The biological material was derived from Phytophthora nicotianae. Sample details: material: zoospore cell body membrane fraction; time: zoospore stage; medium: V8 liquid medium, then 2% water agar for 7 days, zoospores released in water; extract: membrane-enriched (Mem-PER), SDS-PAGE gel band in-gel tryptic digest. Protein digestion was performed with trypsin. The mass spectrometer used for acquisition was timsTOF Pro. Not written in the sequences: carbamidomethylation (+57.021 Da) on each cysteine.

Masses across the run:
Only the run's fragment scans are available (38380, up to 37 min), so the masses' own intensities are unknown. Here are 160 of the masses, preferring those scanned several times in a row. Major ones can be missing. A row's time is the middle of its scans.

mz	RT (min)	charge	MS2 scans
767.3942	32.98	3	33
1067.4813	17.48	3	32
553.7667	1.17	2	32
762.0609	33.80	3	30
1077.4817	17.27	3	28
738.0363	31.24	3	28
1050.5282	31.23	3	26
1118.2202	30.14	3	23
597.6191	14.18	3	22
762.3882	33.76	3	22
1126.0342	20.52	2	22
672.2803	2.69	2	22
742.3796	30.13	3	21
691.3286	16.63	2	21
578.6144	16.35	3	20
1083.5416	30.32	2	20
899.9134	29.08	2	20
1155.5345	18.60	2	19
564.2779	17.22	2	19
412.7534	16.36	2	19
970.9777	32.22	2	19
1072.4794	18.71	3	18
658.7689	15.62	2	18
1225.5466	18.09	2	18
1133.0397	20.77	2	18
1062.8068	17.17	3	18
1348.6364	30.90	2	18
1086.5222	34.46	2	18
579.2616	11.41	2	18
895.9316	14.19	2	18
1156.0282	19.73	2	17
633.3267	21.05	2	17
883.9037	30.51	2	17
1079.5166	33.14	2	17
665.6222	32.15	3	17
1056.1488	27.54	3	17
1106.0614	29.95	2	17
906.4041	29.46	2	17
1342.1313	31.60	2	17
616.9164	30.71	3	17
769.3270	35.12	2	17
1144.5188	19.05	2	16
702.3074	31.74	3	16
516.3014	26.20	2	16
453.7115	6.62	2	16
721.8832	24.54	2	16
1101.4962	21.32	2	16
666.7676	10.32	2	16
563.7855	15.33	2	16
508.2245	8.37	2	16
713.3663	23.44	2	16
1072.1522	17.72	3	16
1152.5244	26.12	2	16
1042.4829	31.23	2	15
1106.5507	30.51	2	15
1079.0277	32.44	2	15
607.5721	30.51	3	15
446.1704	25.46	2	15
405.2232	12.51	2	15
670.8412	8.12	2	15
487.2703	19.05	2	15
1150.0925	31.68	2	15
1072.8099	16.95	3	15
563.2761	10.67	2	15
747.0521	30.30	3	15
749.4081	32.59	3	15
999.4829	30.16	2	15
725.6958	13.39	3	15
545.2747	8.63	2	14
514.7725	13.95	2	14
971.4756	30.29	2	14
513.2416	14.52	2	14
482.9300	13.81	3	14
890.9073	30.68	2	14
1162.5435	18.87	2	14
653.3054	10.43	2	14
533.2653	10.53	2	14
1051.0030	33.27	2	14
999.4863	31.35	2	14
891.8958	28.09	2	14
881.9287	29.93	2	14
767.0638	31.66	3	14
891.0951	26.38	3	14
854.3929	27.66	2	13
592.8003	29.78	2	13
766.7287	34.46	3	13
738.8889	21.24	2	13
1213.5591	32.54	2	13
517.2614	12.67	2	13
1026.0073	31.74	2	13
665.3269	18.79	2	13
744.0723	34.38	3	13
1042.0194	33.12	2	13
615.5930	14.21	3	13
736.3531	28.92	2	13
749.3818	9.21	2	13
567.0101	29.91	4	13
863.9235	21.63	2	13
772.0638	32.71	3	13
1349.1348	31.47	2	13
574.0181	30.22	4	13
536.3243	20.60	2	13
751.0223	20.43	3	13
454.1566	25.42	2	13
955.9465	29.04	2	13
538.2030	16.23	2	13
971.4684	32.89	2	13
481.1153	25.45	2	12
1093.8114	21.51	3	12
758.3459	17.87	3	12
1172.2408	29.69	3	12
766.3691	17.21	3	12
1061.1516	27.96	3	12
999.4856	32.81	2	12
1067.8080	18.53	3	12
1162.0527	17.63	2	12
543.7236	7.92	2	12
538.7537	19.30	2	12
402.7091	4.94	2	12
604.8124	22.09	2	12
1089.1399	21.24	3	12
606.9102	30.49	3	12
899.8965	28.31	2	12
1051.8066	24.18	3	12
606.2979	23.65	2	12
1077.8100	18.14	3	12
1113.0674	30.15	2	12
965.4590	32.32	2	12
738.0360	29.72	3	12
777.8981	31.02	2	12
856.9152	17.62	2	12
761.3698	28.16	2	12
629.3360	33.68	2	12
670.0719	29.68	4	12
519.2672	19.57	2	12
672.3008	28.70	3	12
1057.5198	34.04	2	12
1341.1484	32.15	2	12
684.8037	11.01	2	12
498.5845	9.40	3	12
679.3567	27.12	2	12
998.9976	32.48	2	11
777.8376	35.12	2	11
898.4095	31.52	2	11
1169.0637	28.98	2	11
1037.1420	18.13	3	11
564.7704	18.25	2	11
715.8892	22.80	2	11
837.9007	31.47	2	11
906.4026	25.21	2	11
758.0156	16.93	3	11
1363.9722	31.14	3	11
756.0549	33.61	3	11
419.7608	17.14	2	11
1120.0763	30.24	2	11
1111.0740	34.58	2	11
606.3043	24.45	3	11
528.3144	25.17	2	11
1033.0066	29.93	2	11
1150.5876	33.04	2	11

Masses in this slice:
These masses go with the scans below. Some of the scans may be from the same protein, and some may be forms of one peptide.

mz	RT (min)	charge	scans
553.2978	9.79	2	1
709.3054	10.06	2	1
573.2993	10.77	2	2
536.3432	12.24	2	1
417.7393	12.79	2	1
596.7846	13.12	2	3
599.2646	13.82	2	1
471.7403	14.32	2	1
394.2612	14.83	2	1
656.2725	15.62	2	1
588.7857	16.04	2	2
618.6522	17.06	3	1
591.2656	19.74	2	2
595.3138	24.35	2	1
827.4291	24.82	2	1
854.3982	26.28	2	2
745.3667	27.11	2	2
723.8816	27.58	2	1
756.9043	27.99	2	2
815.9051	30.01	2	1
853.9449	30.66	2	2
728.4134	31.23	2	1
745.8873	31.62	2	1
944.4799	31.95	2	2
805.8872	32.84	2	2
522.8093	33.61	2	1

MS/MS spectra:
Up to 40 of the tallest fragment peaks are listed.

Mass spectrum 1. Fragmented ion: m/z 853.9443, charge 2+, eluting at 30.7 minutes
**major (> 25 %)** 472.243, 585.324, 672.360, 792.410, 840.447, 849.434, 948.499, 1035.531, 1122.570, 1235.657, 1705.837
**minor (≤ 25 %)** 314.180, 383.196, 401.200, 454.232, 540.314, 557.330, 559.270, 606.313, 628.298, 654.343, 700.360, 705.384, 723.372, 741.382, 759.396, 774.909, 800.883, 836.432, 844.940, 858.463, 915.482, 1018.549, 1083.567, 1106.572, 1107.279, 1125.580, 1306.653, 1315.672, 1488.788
Annotated peaks:
606.313 y6
705.384 y7 +V
792.410 y8 +S
849.434 y9 +G
948.499 y10 +V
1035.531 y11 +S
1122.570 y12 +S
1235.657 y13 +L
774.909 y16^2 +LEA
401.200 b4
472.243 b5 +A
585.324 b6 +L
672.360 b7 +S
759.396 b8 +S
858.463 b9 +V
915.482 b10 +G
1315.672 b14
383.196 b4-18
454.232 b5-18
654.343 b7-18
741.382 b8-18
840.447 b9-18
1083.567 b12-18
557.330 a6
844.940 p-18^2
Candidate peptides:
  SALEALSSVGSVDVSSAK, probability 99%

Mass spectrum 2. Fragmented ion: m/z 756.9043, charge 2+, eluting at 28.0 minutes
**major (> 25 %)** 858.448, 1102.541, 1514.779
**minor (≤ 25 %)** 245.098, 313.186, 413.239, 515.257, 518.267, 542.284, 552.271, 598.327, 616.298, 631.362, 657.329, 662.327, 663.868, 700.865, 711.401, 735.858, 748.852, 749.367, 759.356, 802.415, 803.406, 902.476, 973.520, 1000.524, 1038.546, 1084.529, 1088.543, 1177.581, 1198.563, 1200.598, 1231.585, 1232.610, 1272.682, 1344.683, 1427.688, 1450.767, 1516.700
Annotated peaks:
518.267 y4
802.415 y7 +GQV
1200.598 y11
313.186 b3 +IQA
711.401 b7
Candidate peptides:
  IQALDAVGQVDVER, probability 60%

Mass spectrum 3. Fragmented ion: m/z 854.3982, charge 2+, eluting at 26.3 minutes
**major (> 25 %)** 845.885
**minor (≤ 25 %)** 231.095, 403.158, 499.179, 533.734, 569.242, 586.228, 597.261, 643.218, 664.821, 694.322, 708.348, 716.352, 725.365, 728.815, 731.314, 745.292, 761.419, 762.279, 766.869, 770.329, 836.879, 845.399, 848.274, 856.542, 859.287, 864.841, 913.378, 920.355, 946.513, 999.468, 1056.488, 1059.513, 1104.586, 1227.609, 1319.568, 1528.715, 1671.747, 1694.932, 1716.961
Annotated peaks:
946.513 y8
1104.586 y10 +GT
725.365 y14^2
1319.568 b13
716.352 y14-18^2
499.179 b5-18
231.095 a2
845.399 p-18^2
845.885 p-17^2
Candidate peptides:
  EESGNSGTSVEEILEK, probability 90%

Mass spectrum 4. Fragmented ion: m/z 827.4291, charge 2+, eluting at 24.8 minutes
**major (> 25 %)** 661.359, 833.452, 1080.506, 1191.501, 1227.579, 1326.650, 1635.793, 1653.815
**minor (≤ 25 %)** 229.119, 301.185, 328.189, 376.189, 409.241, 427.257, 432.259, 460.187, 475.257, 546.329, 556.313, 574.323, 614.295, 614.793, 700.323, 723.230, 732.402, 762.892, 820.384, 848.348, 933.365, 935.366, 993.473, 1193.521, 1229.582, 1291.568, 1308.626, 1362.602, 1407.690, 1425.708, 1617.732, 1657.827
Annotated peaks:
432.259 y4
732.402 y7 +ATQ
833.452 y8 +T
1080.506 y10 +SC
1227.579 y11 +F
614.295 y11^2
1326.650 y12 +V
1425.708 y13 +V
762.892 y14^2 +V
229.119 b2 +EV
328.189 b3 +V
427.257 b4 +V
574.323 b5 +F
661.359 b6 +S
993.473 b9 +CTA
1308.626 y12-18
1407.690 y13-18
409.241 b4-18
556.313 b5-18
546.329 a5
Candidate peptides:
  EVVVFSCTATQGTVR, probability 90%

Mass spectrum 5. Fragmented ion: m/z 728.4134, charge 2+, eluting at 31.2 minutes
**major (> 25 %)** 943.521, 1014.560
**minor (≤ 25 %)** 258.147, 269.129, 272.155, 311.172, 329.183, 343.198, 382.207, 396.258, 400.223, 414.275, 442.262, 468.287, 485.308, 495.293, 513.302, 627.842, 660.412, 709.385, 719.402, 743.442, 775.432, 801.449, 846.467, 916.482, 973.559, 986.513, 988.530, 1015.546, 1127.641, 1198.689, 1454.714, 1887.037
Annotated peaks:
660.412 y6
775.432 y7 +D
846.467 y8 +A
943.521 y9 +P
1014.560 y10 +A
1127.641 y11 +L
1198.689 y12 +A
258.147 b3 +GIS
329.183 b4 +A
442.262 b5 +L
513.302 b6 +A
311.172 b4-18
495.293 b6-18
414.275 a5
485.308 a6
719.402 p-18^2
343.198 internal-SALA
Candidate peptides:
  GISALAPADSVLVSR, probability 99%

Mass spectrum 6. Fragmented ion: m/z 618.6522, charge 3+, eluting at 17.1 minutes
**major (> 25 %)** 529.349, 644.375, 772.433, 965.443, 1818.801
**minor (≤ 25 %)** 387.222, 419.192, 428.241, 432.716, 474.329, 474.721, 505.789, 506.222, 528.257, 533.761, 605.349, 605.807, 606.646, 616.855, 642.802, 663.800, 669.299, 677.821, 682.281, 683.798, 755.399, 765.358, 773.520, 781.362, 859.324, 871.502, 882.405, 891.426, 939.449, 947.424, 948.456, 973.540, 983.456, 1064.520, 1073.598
Annotated peaks:
529.349 y5
644.375 y6 +D
772.433 y7 +Q
871.502 y8 +V
1073.598 y10 +TT
781.362 b8
882.405 b9 +T
983.456 b10 +T
965.443 b10-18
1064.520 b11-18
Candidate peptides:
  GSNNHATVTTVQDGAILR, probability 90%

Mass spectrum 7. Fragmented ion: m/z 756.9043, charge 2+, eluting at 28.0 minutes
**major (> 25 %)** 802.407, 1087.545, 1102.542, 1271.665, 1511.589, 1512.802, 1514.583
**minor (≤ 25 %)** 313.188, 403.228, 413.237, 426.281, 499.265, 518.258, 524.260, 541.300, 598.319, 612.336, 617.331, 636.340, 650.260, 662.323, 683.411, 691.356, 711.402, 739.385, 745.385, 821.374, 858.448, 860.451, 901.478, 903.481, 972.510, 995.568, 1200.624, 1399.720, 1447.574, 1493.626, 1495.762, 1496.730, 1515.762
Annotated peaks:
403.228 y3 +VER
518.258 y4 +D
617.331 y5 +V
745.385 y6 +Q
802.407 y7 +G
901.478 y8 +V
972.510 y9 +A
1087.545 y10 +D
1200.624 y11 +L
1271.665 y12 +A
636.340 y12^2
1399.720 y13 +Q
313.188 b3 +IQA
541.300 b5 +LD
612.336 b6 +A
711.402 b7 +V
995.568 b10 +GQV
691.356 y13-18^2
683.411 a7
1512.802 p
Candidate peptides:
  IQALDAVGQVDVER, probability 99%

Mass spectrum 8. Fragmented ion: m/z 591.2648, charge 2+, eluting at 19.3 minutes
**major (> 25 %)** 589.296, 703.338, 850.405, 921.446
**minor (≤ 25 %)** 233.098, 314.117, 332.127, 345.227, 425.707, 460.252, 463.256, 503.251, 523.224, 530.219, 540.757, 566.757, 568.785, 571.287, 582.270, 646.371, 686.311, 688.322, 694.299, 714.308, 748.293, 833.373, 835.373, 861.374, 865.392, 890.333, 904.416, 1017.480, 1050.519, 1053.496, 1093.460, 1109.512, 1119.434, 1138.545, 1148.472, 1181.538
Annotated peaks:
345.227 y3 +AVR
460.252 y4 +D
589.296 y5 +E
703.338 y6 +N
850.405 y7 +F
425.707 y7^2
921.446 y8 +A
332.127 b3 +EMA
571.287 y5-18
686.311 y6-17
833.373 y7-17
904.416 y8-17
314.117 b3-18
890.333 b8-18
233.098 a2
582.270 p-18^2
Candidate peptides:
  EMAFNEDAVR, probability 99%

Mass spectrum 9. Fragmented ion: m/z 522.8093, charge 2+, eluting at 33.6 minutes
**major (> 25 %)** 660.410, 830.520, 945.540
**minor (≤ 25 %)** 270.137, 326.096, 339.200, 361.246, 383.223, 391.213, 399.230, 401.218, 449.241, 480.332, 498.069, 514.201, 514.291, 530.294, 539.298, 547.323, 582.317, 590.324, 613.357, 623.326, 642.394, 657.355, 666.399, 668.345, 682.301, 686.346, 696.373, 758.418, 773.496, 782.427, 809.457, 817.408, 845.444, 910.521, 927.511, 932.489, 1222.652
Annotated peaks:
361.246 y3 +TIK
547.323 y4 +W
660.410 y5 +L
773.496 y6 +L
830.520 y7 +G
945.540 y8 +D
530.294 y4-17
642.394 y5-18
514.291 p-17^2
401.218 internal-LWT
Candidate peptides:
  VDGLLWTIK, probability 99%

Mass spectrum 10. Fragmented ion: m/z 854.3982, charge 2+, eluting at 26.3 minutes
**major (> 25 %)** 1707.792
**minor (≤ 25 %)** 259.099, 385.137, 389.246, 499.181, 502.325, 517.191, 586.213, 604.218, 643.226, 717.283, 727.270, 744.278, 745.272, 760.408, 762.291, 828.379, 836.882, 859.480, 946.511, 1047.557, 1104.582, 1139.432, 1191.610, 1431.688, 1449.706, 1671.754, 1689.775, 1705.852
Annotated peaks:
502.325 y4
760.408 y6 +EE
859.480 y7 +V
946.511 y8 +S
1047.557 y9 +T
1104.582 y10 +G
1191.610 y11 +S
1449.706 y14 +SGN
517.191 b5
604.218 b6 +S
762.291 b8 +GT
1431.688 y14-18
385.137 b4-18
499.181 b5-18
586.213 b6-18
643.226 b7-18
744.278 b8-18
745.272 b8-17
1707.792 p
Candidate peptides:
  EESGNSGTSVEEILEK, probability 99%

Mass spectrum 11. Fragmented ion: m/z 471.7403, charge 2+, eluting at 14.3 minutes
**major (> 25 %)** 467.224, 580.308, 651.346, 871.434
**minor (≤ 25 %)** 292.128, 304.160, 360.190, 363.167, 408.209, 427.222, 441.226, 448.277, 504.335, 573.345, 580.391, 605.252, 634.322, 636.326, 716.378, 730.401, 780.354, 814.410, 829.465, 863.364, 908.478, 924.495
Annotated peaks:
304.160 y2 +ER
467.224 y3 +Y
580.308 y4 +I
651.346 y5 +A
814.410 y6 +Y
871.434 y7 +G
292.128 b3 +AGY
363.167 b4 +A
634.322 y5-17
Candidate peptides:
  AGYAIYER, probability 99%

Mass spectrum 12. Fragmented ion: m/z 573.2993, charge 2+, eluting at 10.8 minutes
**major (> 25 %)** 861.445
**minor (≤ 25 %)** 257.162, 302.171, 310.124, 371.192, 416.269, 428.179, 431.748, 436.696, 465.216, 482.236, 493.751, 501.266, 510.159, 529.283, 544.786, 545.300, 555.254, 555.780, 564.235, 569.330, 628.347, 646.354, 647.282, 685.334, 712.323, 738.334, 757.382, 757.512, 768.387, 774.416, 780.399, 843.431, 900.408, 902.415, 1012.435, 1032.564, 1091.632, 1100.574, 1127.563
Annotated peaks:
416.269 y3 +IQR
545.300 y4 +E
646.354 y5 +T
774.416 y6 +Q
861.445 y7 +S
544.786 y10^2 +GGI
843.431 b9
628.347 y5-18
757.382 y6-17
482.236 b6-18
712.323 b8-18
371.192 internal-EIQ
Candidate peptides:
  GGGISQTEIQR, probability 99%

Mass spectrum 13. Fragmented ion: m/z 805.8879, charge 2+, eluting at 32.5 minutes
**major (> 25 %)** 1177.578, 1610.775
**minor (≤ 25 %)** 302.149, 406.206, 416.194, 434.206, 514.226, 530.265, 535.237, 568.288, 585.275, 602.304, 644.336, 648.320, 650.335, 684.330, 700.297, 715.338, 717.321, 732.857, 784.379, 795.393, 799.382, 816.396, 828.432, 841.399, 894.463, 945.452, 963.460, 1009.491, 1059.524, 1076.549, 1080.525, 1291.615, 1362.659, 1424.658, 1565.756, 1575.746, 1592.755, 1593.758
Annotated peaks:
535.237 y5
648.320 y6 +I
795.393 y7 +F
894.463 y8 +V
1009.491 y9 +D
1080.525 y10 +A
1177.578 y11 +P
1291.615 y12 +N
1362.659 y13 +A
434.206 b4
602.304 b6 +PA
717.321 b7 +D
816.396 b8 +V
963.460 b9 +F
1076.549 b10 +I
302.149 b3-18
416.194 b4-18
514.226 b5-17
585.275 b6-17
700.297 b7-17
945.452 b9-18
1059.524 b10-17
1610.775 p
530.265 internal-PADVF
Candidate peptides:
  FTANPADVFISDADK, probability 99%

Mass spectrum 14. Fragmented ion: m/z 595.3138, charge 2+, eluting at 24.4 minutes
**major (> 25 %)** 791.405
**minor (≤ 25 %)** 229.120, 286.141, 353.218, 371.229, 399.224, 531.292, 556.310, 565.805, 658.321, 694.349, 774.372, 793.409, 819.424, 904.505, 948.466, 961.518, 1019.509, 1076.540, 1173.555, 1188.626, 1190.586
Annotated peaks:
531.292 y4
694.349 y5 +Y
791.405 y6 +P
904.505 y7 +L
961.518 y8 +G
1076.540 y9 +D
229.120 b2 +ID
286.141 b3 +G
399.224 b4 +L
774.372 y6-17
371.229 a4
Candidate peptides:
  IDGLPYEVQR, probability 99%

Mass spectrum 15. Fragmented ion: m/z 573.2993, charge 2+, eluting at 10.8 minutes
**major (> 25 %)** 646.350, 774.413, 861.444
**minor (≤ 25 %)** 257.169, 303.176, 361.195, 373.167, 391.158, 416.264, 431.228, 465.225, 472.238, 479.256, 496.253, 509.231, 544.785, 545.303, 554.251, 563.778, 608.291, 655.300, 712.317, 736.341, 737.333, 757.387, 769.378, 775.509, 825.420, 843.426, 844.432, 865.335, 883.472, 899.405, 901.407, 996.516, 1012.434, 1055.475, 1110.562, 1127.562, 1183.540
Same precursor as scan 12 and at about the same time. The peaks in common include scan 12's b9, y3, y4, y5, y6, y7 and y10^2.
Annotated peaks:
303.176 y2 +QR
416.264 y3 +I
545.303 y4 +E
646.350 y5 +T
774.413 y6 +Q
861.444 y7 +S
431.228 y7^2
544.785 y10^2 +GGI
843.426 b9
757.387 y6-17
844.432 y7-17
479.256 y8-17^2
712.317 b8-18
825.420 b9-18
472.238 internal-QTEI
Candidate peptides:
  GGGISQTEIQR, probability 99%

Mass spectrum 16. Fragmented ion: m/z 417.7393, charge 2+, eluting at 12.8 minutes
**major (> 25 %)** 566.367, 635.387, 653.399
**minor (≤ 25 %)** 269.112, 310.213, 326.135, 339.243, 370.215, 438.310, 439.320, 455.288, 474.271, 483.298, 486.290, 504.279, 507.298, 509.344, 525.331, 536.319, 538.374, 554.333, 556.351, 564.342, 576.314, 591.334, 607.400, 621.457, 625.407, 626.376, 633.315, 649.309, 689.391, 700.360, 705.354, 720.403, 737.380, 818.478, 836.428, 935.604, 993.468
Annotated peaks:
269.112 y2 +SY
326.135 y3 +G
339.243 b3 +KPL
438.310 b4 +V
509.344 b5 +A
566.367 b6 +G
653.399 b7 +S
635.387 b7-18
538.374 a6
625.407 a7
310.213 internal-PLV
Candidate peptides:
  KPLVAGSY, probability 98%

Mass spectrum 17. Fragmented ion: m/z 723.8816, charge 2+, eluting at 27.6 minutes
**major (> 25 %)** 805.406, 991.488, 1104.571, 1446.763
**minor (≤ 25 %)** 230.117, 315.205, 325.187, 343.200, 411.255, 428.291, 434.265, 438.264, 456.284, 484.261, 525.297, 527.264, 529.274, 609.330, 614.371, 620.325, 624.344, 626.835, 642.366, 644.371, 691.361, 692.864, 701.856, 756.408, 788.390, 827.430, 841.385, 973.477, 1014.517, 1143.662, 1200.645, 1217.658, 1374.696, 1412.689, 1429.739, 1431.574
Annotated peaks:
434.265 y4
620.325 y6 +DA
691.361 y7 +A
805.406 y8 +N
991.488 y9 +W
1104.571 y10 +L
1217.658 y11 +I
609.330 y11^2
230.117 b3 +TGA
343.200 b4 +I
456.284 b5 +L
642.366 b6 +W
756.408 b7 +N
827.430 b8 +A
788.390 y8-17
973.477 y9-18
1200.645 y11-17
325.187 b4-18
438.264 b5-18
624.344 b6-18
315.205 a4
428.291 a5
614.371 a6
1446.763 p
Candidate peptides:
  TGAILWNADASTVK, probability 99%

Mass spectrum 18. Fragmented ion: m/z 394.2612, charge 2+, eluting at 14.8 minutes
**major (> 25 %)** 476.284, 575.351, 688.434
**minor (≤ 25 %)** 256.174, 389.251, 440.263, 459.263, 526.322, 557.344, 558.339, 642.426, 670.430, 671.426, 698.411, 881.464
Annotated peaks:
389.251 y3 +TIR
476.284 y4 +S
575.351 y5 +V
688.434 y6 +L
459.263 y4-17
557.344 y5-18
670.430 y6-18
Candidate peptides:
  VLVSTIR, probability 90%

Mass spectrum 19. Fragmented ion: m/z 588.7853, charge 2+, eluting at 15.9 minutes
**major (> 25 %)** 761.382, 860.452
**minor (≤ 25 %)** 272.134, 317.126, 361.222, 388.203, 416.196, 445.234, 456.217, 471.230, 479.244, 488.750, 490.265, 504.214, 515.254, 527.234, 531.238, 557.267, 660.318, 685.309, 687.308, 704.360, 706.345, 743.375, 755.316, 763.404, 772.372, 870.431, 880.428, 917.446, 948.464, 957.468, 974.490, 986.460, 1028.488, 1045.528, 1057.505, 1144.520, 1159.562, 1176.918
Annotated peaks:
361.222 y3 +VSR
490.265 y4 +E
704.360 y6 +DV
761.382 y7 +G
860.452 y8 +V
974.490 y9 +N
1045.528 y10 +A
317.126 b3 +MAN
416.196 b4 +V
687.308 b7 +GDV
743.375 y7-18
957.468 y9-17
479.244 y9-17^2
1028.488 y10-17
388.203 a4
Candidate peptides:
  MANVGDVEVSR, probability 99%

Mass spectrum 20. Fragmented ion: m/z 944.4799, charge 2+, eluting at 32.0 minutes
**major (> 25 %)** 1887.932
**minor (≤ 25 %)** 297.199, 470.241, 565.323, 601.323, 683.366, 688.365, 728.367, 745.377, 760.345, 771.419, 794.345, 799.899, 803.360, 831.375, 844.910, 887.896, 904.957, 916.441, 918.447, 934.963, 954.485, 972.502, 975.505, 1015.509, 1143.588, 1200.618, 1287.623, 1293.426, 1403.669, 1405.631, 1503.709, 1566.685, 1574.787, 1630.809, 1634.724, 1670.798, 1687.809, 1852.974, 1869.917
Annotated peaks:
803.360 y7
916.441 y8 +I
1015.509 y9 +V
1143.588 y10 +Q
1503.709 y14
1687.809 y16 +LA
601.323 b6
745.377 b8 +SG
972.502 b10 +QV
1200.618 b12 +ID
1287.623 b13 +S
1670.798 y16-17
954.485 b10-18
1887.932 p
Candidate peptides:
  LSLATDSGQVIDSSGYFK, probability 99%

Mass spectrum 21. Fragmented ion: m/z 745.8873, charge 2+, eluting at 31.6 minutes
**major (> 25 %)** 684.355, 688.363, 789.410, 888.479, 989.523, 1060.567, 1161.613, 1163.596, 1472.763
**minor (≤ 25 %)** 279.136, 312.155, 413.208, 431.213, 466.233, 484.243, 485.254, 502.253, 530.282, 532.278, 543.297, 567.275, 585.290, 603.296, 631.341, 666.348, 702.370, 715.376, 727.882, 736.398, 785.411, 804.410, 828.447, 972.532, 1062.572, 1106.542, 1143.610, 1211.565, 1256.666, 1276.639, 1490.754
Annotated peaks:
532.278 y4
631.341 y5 +V
688.363 y6 +G
789.410 y7 +T
888.479 y8 +V
989.523 y9 +T
1060.567 y10 +A
1161.613 y11 +T
431.213 b4
502.253 b5 +A
603.296 b6 +T
702.370 b7 +V
1143.610 y11-18
1256.666 y12-18
312.155 b3-18
413.208 b4-18
484.243 b5-18
585.290 b6-18
684.355 b7-18
785.411 b8-18
Candidate peptides:
  DTLTATVTGVEDIR, probability 99%

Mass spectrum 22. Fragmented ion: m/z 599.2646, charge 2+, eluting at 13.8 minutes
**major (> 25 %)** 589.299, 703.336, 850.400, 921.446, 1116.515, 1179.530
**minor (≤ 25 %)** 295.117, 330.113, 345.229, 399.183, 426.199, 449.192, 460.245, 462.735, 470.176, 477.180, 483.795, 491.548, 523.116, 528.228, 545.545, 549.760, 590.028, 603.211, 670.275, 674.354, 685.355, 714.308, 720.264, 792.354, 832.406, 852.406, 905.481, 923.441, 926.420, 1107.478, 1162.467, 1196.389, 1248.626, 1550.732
Relative to scan 8, the neutral mass is about 16.00 Da heavier. Recurring here: scan 8's y3, y4, y5, y6, y7 and y8.
Annotated peaks:
345.229 y3 +AVR
460.245 y4 +D
589.299 y5 +E
703.336 y6 +N
850.400 y7 +F
921.446 y8 +A
832.406 y7-18
330.113 b3-18
477.180 b4-18
720.264 b6-18
Candidate peptides:
  EM(+15.99)AFNEDAVR, probability 99%

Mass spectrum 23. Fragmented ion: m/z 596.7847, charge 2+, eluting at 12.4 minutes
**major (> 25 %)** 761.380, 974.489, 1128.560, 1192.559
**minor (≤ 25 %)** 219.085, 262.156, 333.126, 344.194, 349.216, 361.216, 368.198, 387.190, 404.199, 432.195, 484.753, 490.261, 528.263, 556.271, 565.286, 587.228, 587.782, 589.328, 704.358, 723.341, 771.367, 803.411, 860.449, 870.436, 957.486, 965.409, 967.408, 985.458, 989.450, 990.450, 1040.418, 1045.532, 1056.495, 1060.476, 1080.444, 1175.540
Against scan 19, this peptide measures about 16.00 Da heavier. The peaks in common include that scan's y3, y4, y6, y7, y8, y9 and y10. Shifted by that mass: scan 19's b3 to 333.126, b4 to 432.195.
Annotated peaks:
262.156 y2 +SR
361.216 y3 +V
490.261 y4 +E
589.328 y5 +V
704.358 y6 +D
761.380 y7 +G
860.449 y8 +V
974.489 y9 +N
1045.532 y10 +A
333.126 b3 +M(+15.99)AN
432.195 b4 +V
344.194 y3-17
404.199 a4
587.782 p-18^2
1192.559 p
Candidate peptides:
  M(+15.99)ANVGDVEVSR, probability 99%

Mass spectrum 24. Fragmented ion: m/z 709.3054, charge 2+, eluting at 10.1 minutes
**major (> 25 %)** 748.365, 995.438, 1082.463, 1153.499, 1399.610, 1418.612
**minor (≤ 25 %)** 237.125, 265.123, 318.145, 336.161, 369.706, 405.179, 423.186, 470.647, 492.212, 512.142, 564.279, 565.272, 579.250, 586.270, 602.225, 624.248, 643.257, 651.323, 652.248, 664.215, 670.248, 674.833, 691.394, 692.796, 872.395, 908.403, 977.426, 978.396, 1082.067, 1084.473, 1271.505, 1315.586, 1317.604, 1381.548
Annotated peaks:
564.279 y5
651.323 y6 +S
748.365 y7 +P
908.403 y8 +C
995.438 y9 +S
1082.463 y10 +S
1153.499 y11 +A
265.123 b2 +TY
336.161 b3 +A
423.186 b4 +S
670.248 b6 +SC
1271.505 b12
977.426 y9-18
978.396 y9-17
318.145 b3-18
405.179 b4-18
492.212 b5-18
652.248 b6-18
237.125 a2
Candidate peptides:
  TYASSCPSGSCIK, probability 99%

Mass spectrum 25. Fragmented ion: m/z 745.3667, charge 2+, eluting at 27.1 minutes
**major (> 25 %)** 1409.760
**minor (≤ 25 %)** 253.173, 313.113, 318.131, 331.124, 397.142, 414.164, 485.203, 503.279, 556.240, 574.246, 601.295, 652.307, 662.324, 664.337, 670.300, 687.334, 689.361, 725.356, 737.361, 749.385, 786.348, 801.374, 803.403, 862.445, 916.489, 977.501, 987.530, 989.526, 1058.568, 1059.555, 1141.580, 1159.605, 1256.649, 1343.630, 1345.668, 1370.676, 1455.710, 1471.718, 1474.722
Annotated peaks:
503.279 y5
689.361 y6 +W
803.403 y7 +N
916.489 y8 +I
987.530 y9 +A
1058.568 y10 +A
1159.605 y11 +T
331.124 b3 +NSE
574.246 b6 +TAA
687.334 b7 +I
801.374 b8 +N
1343.630 b13
1141.580 y11-18
313.113 b3-18
414.164 b4-18
485.203 b5-18
556.240 b6-18
670.300 b7-17
318.131 internal-SET
Candidate peptides:
  NSETAAINWDAVAK, probability 99%

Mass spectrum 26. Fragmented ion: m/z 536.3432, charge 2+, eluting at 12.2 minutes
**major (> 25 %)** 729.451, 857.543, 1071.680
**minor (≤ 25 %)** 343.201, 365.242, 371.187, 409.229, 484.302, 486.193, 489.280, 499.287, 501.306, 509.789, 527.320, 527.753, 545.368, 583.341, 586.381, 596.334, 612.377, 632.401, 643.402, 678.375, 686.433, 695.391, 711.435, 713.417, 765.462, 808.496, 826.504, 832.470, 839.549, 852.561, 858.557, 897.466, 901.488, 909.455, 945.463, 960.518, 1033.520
Annotated peaks:
545.368 y5
632.401 y6 +S
729.451 y7 +P
857.543 y8 +K
527.320 b5
713.417 b7 +SV
826.504 b8 +I
711.435 y7-18
839.549 y8-18
596.334 b6-18
808.496 b8-18
1071.680 p
Candidate peptides:
  TIKPSSVIVK, probability 99%

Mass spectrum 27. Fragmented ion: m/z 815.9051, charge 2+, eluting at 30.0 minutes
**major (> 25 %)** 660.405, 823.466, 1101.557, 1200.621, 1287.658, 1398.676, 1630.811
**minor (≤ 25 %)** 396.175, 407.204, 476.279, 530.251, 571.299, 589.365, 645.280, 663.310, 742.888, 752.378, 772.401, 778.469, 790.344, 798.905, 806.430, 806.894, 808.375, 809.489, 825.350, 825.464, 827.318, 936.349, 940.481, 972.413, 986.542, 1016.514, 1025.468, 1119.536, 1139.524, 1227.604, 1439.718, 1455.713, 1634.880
Annotated peaks:
476.279 y4
589.365 y5 +L
660.405 y6 +A
823.466 y7 +Y
986.542 y8 +Y
1101.557 y9 +D
1200.621 y10 +V
1287.658 y11 +S
530.251 b6
645.280 b7 +D
806.430 y7-17
1398.676 y12-17
790.344 b8-18
806.894 p-18^2
1630.811 p
Candidate peptides:
  GASQSVDYYALTLSR, probability 99%

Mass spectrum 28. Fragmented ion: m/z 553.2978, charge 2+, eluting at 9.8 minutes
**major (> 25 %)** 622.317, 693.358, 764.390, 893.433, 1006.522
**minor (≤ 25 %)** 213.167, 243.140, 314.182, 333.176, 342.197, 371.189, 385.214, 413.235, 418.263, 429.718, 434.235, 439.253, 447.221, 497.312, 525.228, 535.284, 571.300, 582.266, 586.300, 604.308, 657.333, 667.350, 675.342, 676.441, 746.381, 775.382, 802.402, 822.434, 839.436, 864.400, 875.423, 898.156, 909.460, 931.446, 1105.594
Annotated peaks:
434.235 y4
535.284 y5 +T
622.317 y6 +S
693.358 y7 +A
764.390 y8 +A
893.433 y9 +E
447.221 y9^2
1006.522 y10 +L
342.197 b3 +VLE
413.235 b4 +A
571.300 b6 +AS
604.308 y6-18
675.342 y7-18
746.381 y8-18
875.423 y9-18
Candidate peptides:
  VLEAASTTTGR, probability 99%

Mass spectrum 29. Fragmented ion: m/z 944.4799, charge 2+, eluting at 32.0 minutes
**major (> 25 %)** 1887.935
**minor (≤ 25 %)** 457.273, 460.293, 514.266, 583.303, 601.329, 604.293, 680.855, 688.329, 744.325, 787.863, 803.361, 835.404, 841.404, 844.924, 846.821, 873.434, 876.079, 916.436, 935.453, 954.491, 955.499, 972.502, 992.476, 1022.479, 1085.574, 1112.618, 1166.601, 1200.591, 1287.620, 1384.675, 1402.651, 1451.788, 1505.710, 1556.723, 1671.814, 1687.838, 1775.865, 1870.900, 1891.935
Same precursor as scan 20 and at about the same time. Shared peaks include scan 20's b6, b10, b13, y7, y8 and y16.
Annotated peaks:
514.266 y4
688.329 y6 +SS
803.361 y7 +D
916.436 y8 +I
1402.651 y13
787.863 y15^2 +AT
1687.838 y16 +L
601.329 b6
873.434 b9 +SGQ
972.502 b10 +V
1085.574 b11 +I
1200.591 b12 +D
1287.620 b13 +S
1556.723 y15-18
835.404 y16-18^2
583.303 b6-18
954.491 b10-18
935.453 p-18^2
1887.935 p
Candidate peptides:
  LSLATDSGQVIDSSGYFK, probability 99%

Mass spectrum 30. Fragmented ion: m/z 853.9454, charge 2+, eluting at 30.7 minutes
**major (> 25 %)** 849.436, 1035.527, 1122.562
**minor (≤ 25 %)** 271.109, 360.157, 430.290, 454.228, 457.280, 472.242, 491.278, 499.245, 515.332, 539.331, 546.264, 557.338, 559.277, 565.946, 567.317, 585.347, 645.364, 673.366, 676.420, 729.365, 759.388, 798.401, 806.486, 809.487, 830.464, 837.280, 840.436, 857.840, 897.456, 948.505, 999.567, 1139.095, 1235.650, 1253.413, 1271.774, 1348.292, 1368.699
The same precursor as scan 1 and at about the same time. The peaks in common include that scan's b5, b8, y9, y10, y11, y12 and y13.
Annotated peaks:
491.278 y5
849.436 y9
948.505 y10 +V
1035.527 y11 +S
1122.562 y12 +S
1235.650 y13 +L
472.242 b5
759.388 b8 +LSS
454.228 b5-18
567.317 b6-18
840.436 b9-18
897.456 b10-18
Candidate peptides:
  SALEALSSVGSVDVSSAK, probability 90%

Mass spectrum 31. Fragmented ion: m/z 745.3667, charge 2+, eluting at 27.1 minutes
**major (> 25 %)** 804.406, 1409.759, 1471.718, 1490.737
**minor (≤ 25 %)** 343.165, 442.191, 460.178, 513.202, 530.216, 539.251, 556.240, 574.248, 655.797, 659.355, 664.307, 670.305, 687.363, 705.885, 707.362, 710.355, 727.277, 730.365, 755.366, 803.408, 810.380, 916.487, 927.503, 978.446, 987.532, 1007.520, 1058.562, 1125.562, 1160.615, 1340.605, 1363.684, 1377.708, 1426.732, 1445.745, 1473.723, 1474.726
Same precursor as scan 25 and at about the same time. The peaks in common include scan 25's b6, y7, y8, y9 and y10.
Annotated peaks:
803.408 y7
916.487 y8 +I
987.532 y9 +A
1058.562 y10 +A
574.248 b6
556.240 b6-18
670.305 b7-17
Candidate peptides:
  NSETAAINWDAVAK, probability 90%

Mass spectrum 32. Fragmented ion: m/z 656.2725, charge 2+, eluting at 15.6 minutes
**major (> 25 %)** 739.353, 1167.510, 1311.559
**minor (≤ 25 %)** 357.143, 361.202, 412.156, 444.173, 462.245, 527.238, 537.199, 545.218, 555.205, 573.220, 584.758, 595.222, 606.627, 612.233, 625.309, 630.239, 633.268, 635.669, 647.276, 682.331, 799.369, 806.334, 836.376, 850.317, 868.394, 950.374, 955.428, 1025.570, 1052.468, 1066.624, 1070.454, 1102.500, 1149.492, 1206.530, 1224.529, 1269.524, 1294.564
Annotated peaks:
361.202 y2 +WR
462.245 y3 +T
625.309 y4 +Y
682.331 y5 +G
739.353 y6 +G
868.394 y7 +E
955.428 y8 +S
1070.454 y9 +D
1167.510 y10 +P
1224.529 y11 +G
357.143 b4
444.173 b5 +S
573.220 b6 +E
630.239 b7 +G
850.317 b9 +GY
1149.492 y10-18
1206.530 y11-18
555.205 b6-18
612.233 b7-18
545.218 a6
647.276 p-18^2
1311.559 p
Candidate peptides:
  SGPDSEGGYTWR, probability 90%

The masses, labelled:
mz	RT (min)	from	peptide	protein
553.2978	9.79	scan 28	VLEAASTTTGR	Twitchin (A0A0W8D3X8)
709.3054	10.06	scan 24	TYASSCPSGSCIK	Twitchin (A0A0W8D3X8)
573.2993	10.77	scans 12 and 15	GGGISQTEIQR	Twitchin (A0A0W8D3X8)
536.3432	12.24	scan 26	TIKPSSVIVK	Twitchin (A0A0W8D3X8)
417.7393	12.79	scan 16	KPLVAGSY	Twitchin (A0A0W8D3X8)
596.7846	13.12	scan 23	M(+15.99)ANVGDVEVSR	Twitchin (A0A0W8D3X8)
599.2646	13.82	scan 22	EM(+15.99)AFNEDAVR	Twitchin (A0A0W8D3X8)
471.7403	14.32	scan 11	AGYAIYER	Twitchin (A0A0W8D3X8)
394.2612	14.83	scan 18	VLVSTIR	Twitchin (A0A0W8D3X8)
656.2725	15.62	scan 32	SGPDSEGGYTWR	Twitchin (A0A0W8D3X8)
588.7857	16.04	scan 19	MANVGDVEVSR	Twitchin (A0A0W8D3X8)
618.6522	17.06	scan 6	GSNNHATVTTVQDGAILR	Twitchin (A0A0W8D3X8)
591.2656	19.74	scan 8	EMAFNEDAVR	Twitchin (A0A0W8D3X8)
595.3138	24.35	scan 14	IDGLPYEVQR	Twitchin (A0A0W8D3X8)
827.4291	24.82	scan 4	EVVVFSCTATQGTVR	Twitchin (A0A0W8D3X8)
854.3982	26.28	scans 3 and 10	EESGNSGTSVEEILEK	Twitchin (A0A0W8D3X8)
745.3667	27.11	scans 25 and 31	NSETAAINWDAVAK	Twitchin (A0A0W8D3X8)
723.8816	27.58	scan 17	TGAILWNADASTVK	Twitchin (A0A0W8D3X8)
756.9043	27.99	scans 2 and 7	IQALDAVGQVDVER	Twitchin (A0A0W8D3X8)
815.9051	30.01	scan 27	GASQSVDYYALTLSR	Twitchin (A0A0W8D3X8)
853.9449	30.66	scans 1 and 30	SALEALSSVGSVDVSSAK	Twitchin (A0A0W8D3X8)
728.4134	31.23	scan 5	GISALAPADSVLVSR	Twitchin (A0A0W8D3X8)
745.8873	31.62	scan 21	DTLTATVTGVEDIR	Twitchin (A0A0W8D3X8)
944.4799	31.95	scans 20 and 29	LSLATDSGQVIDSSGYFK	Twitchin (A0A0W8D3X8)
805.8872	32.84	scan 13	FTANPADVFISDADK	Twitchin (A0A0W8D3X8)
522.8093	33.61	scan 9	VDGLLWTIK	Twitchin (A0A0W8D3X8)

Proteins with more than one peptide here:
- Scans 1, 3, 4, 5, 6, 7, 8, 9, 10, 11, 12, 13, 14, 15, 16, 17, 18, 19, 20, 21, 22, 23, 24, 25, 26, 27, 28, 29, 30, 31 and 32: 24 peptides of Twitchin (AM587_10015214, A0A0W8D3X8). These scans cover residues 3459-3468, 3600-3626, 3684-3701, 3820-3830, 3911-3920, 4086-4099, 4163-4172, 4187-4201, 4231-4245, 4310-4327, 4366-4376, 4808-4814, 4854-4862, 4946-4953, 4986-4998, 5048-5061, 5153-5160, 5449-5462, 5476-5501, 5575-5589, 5658-5675 and 5720-5734 of its 7384 residues. Scan 2 may belong here too.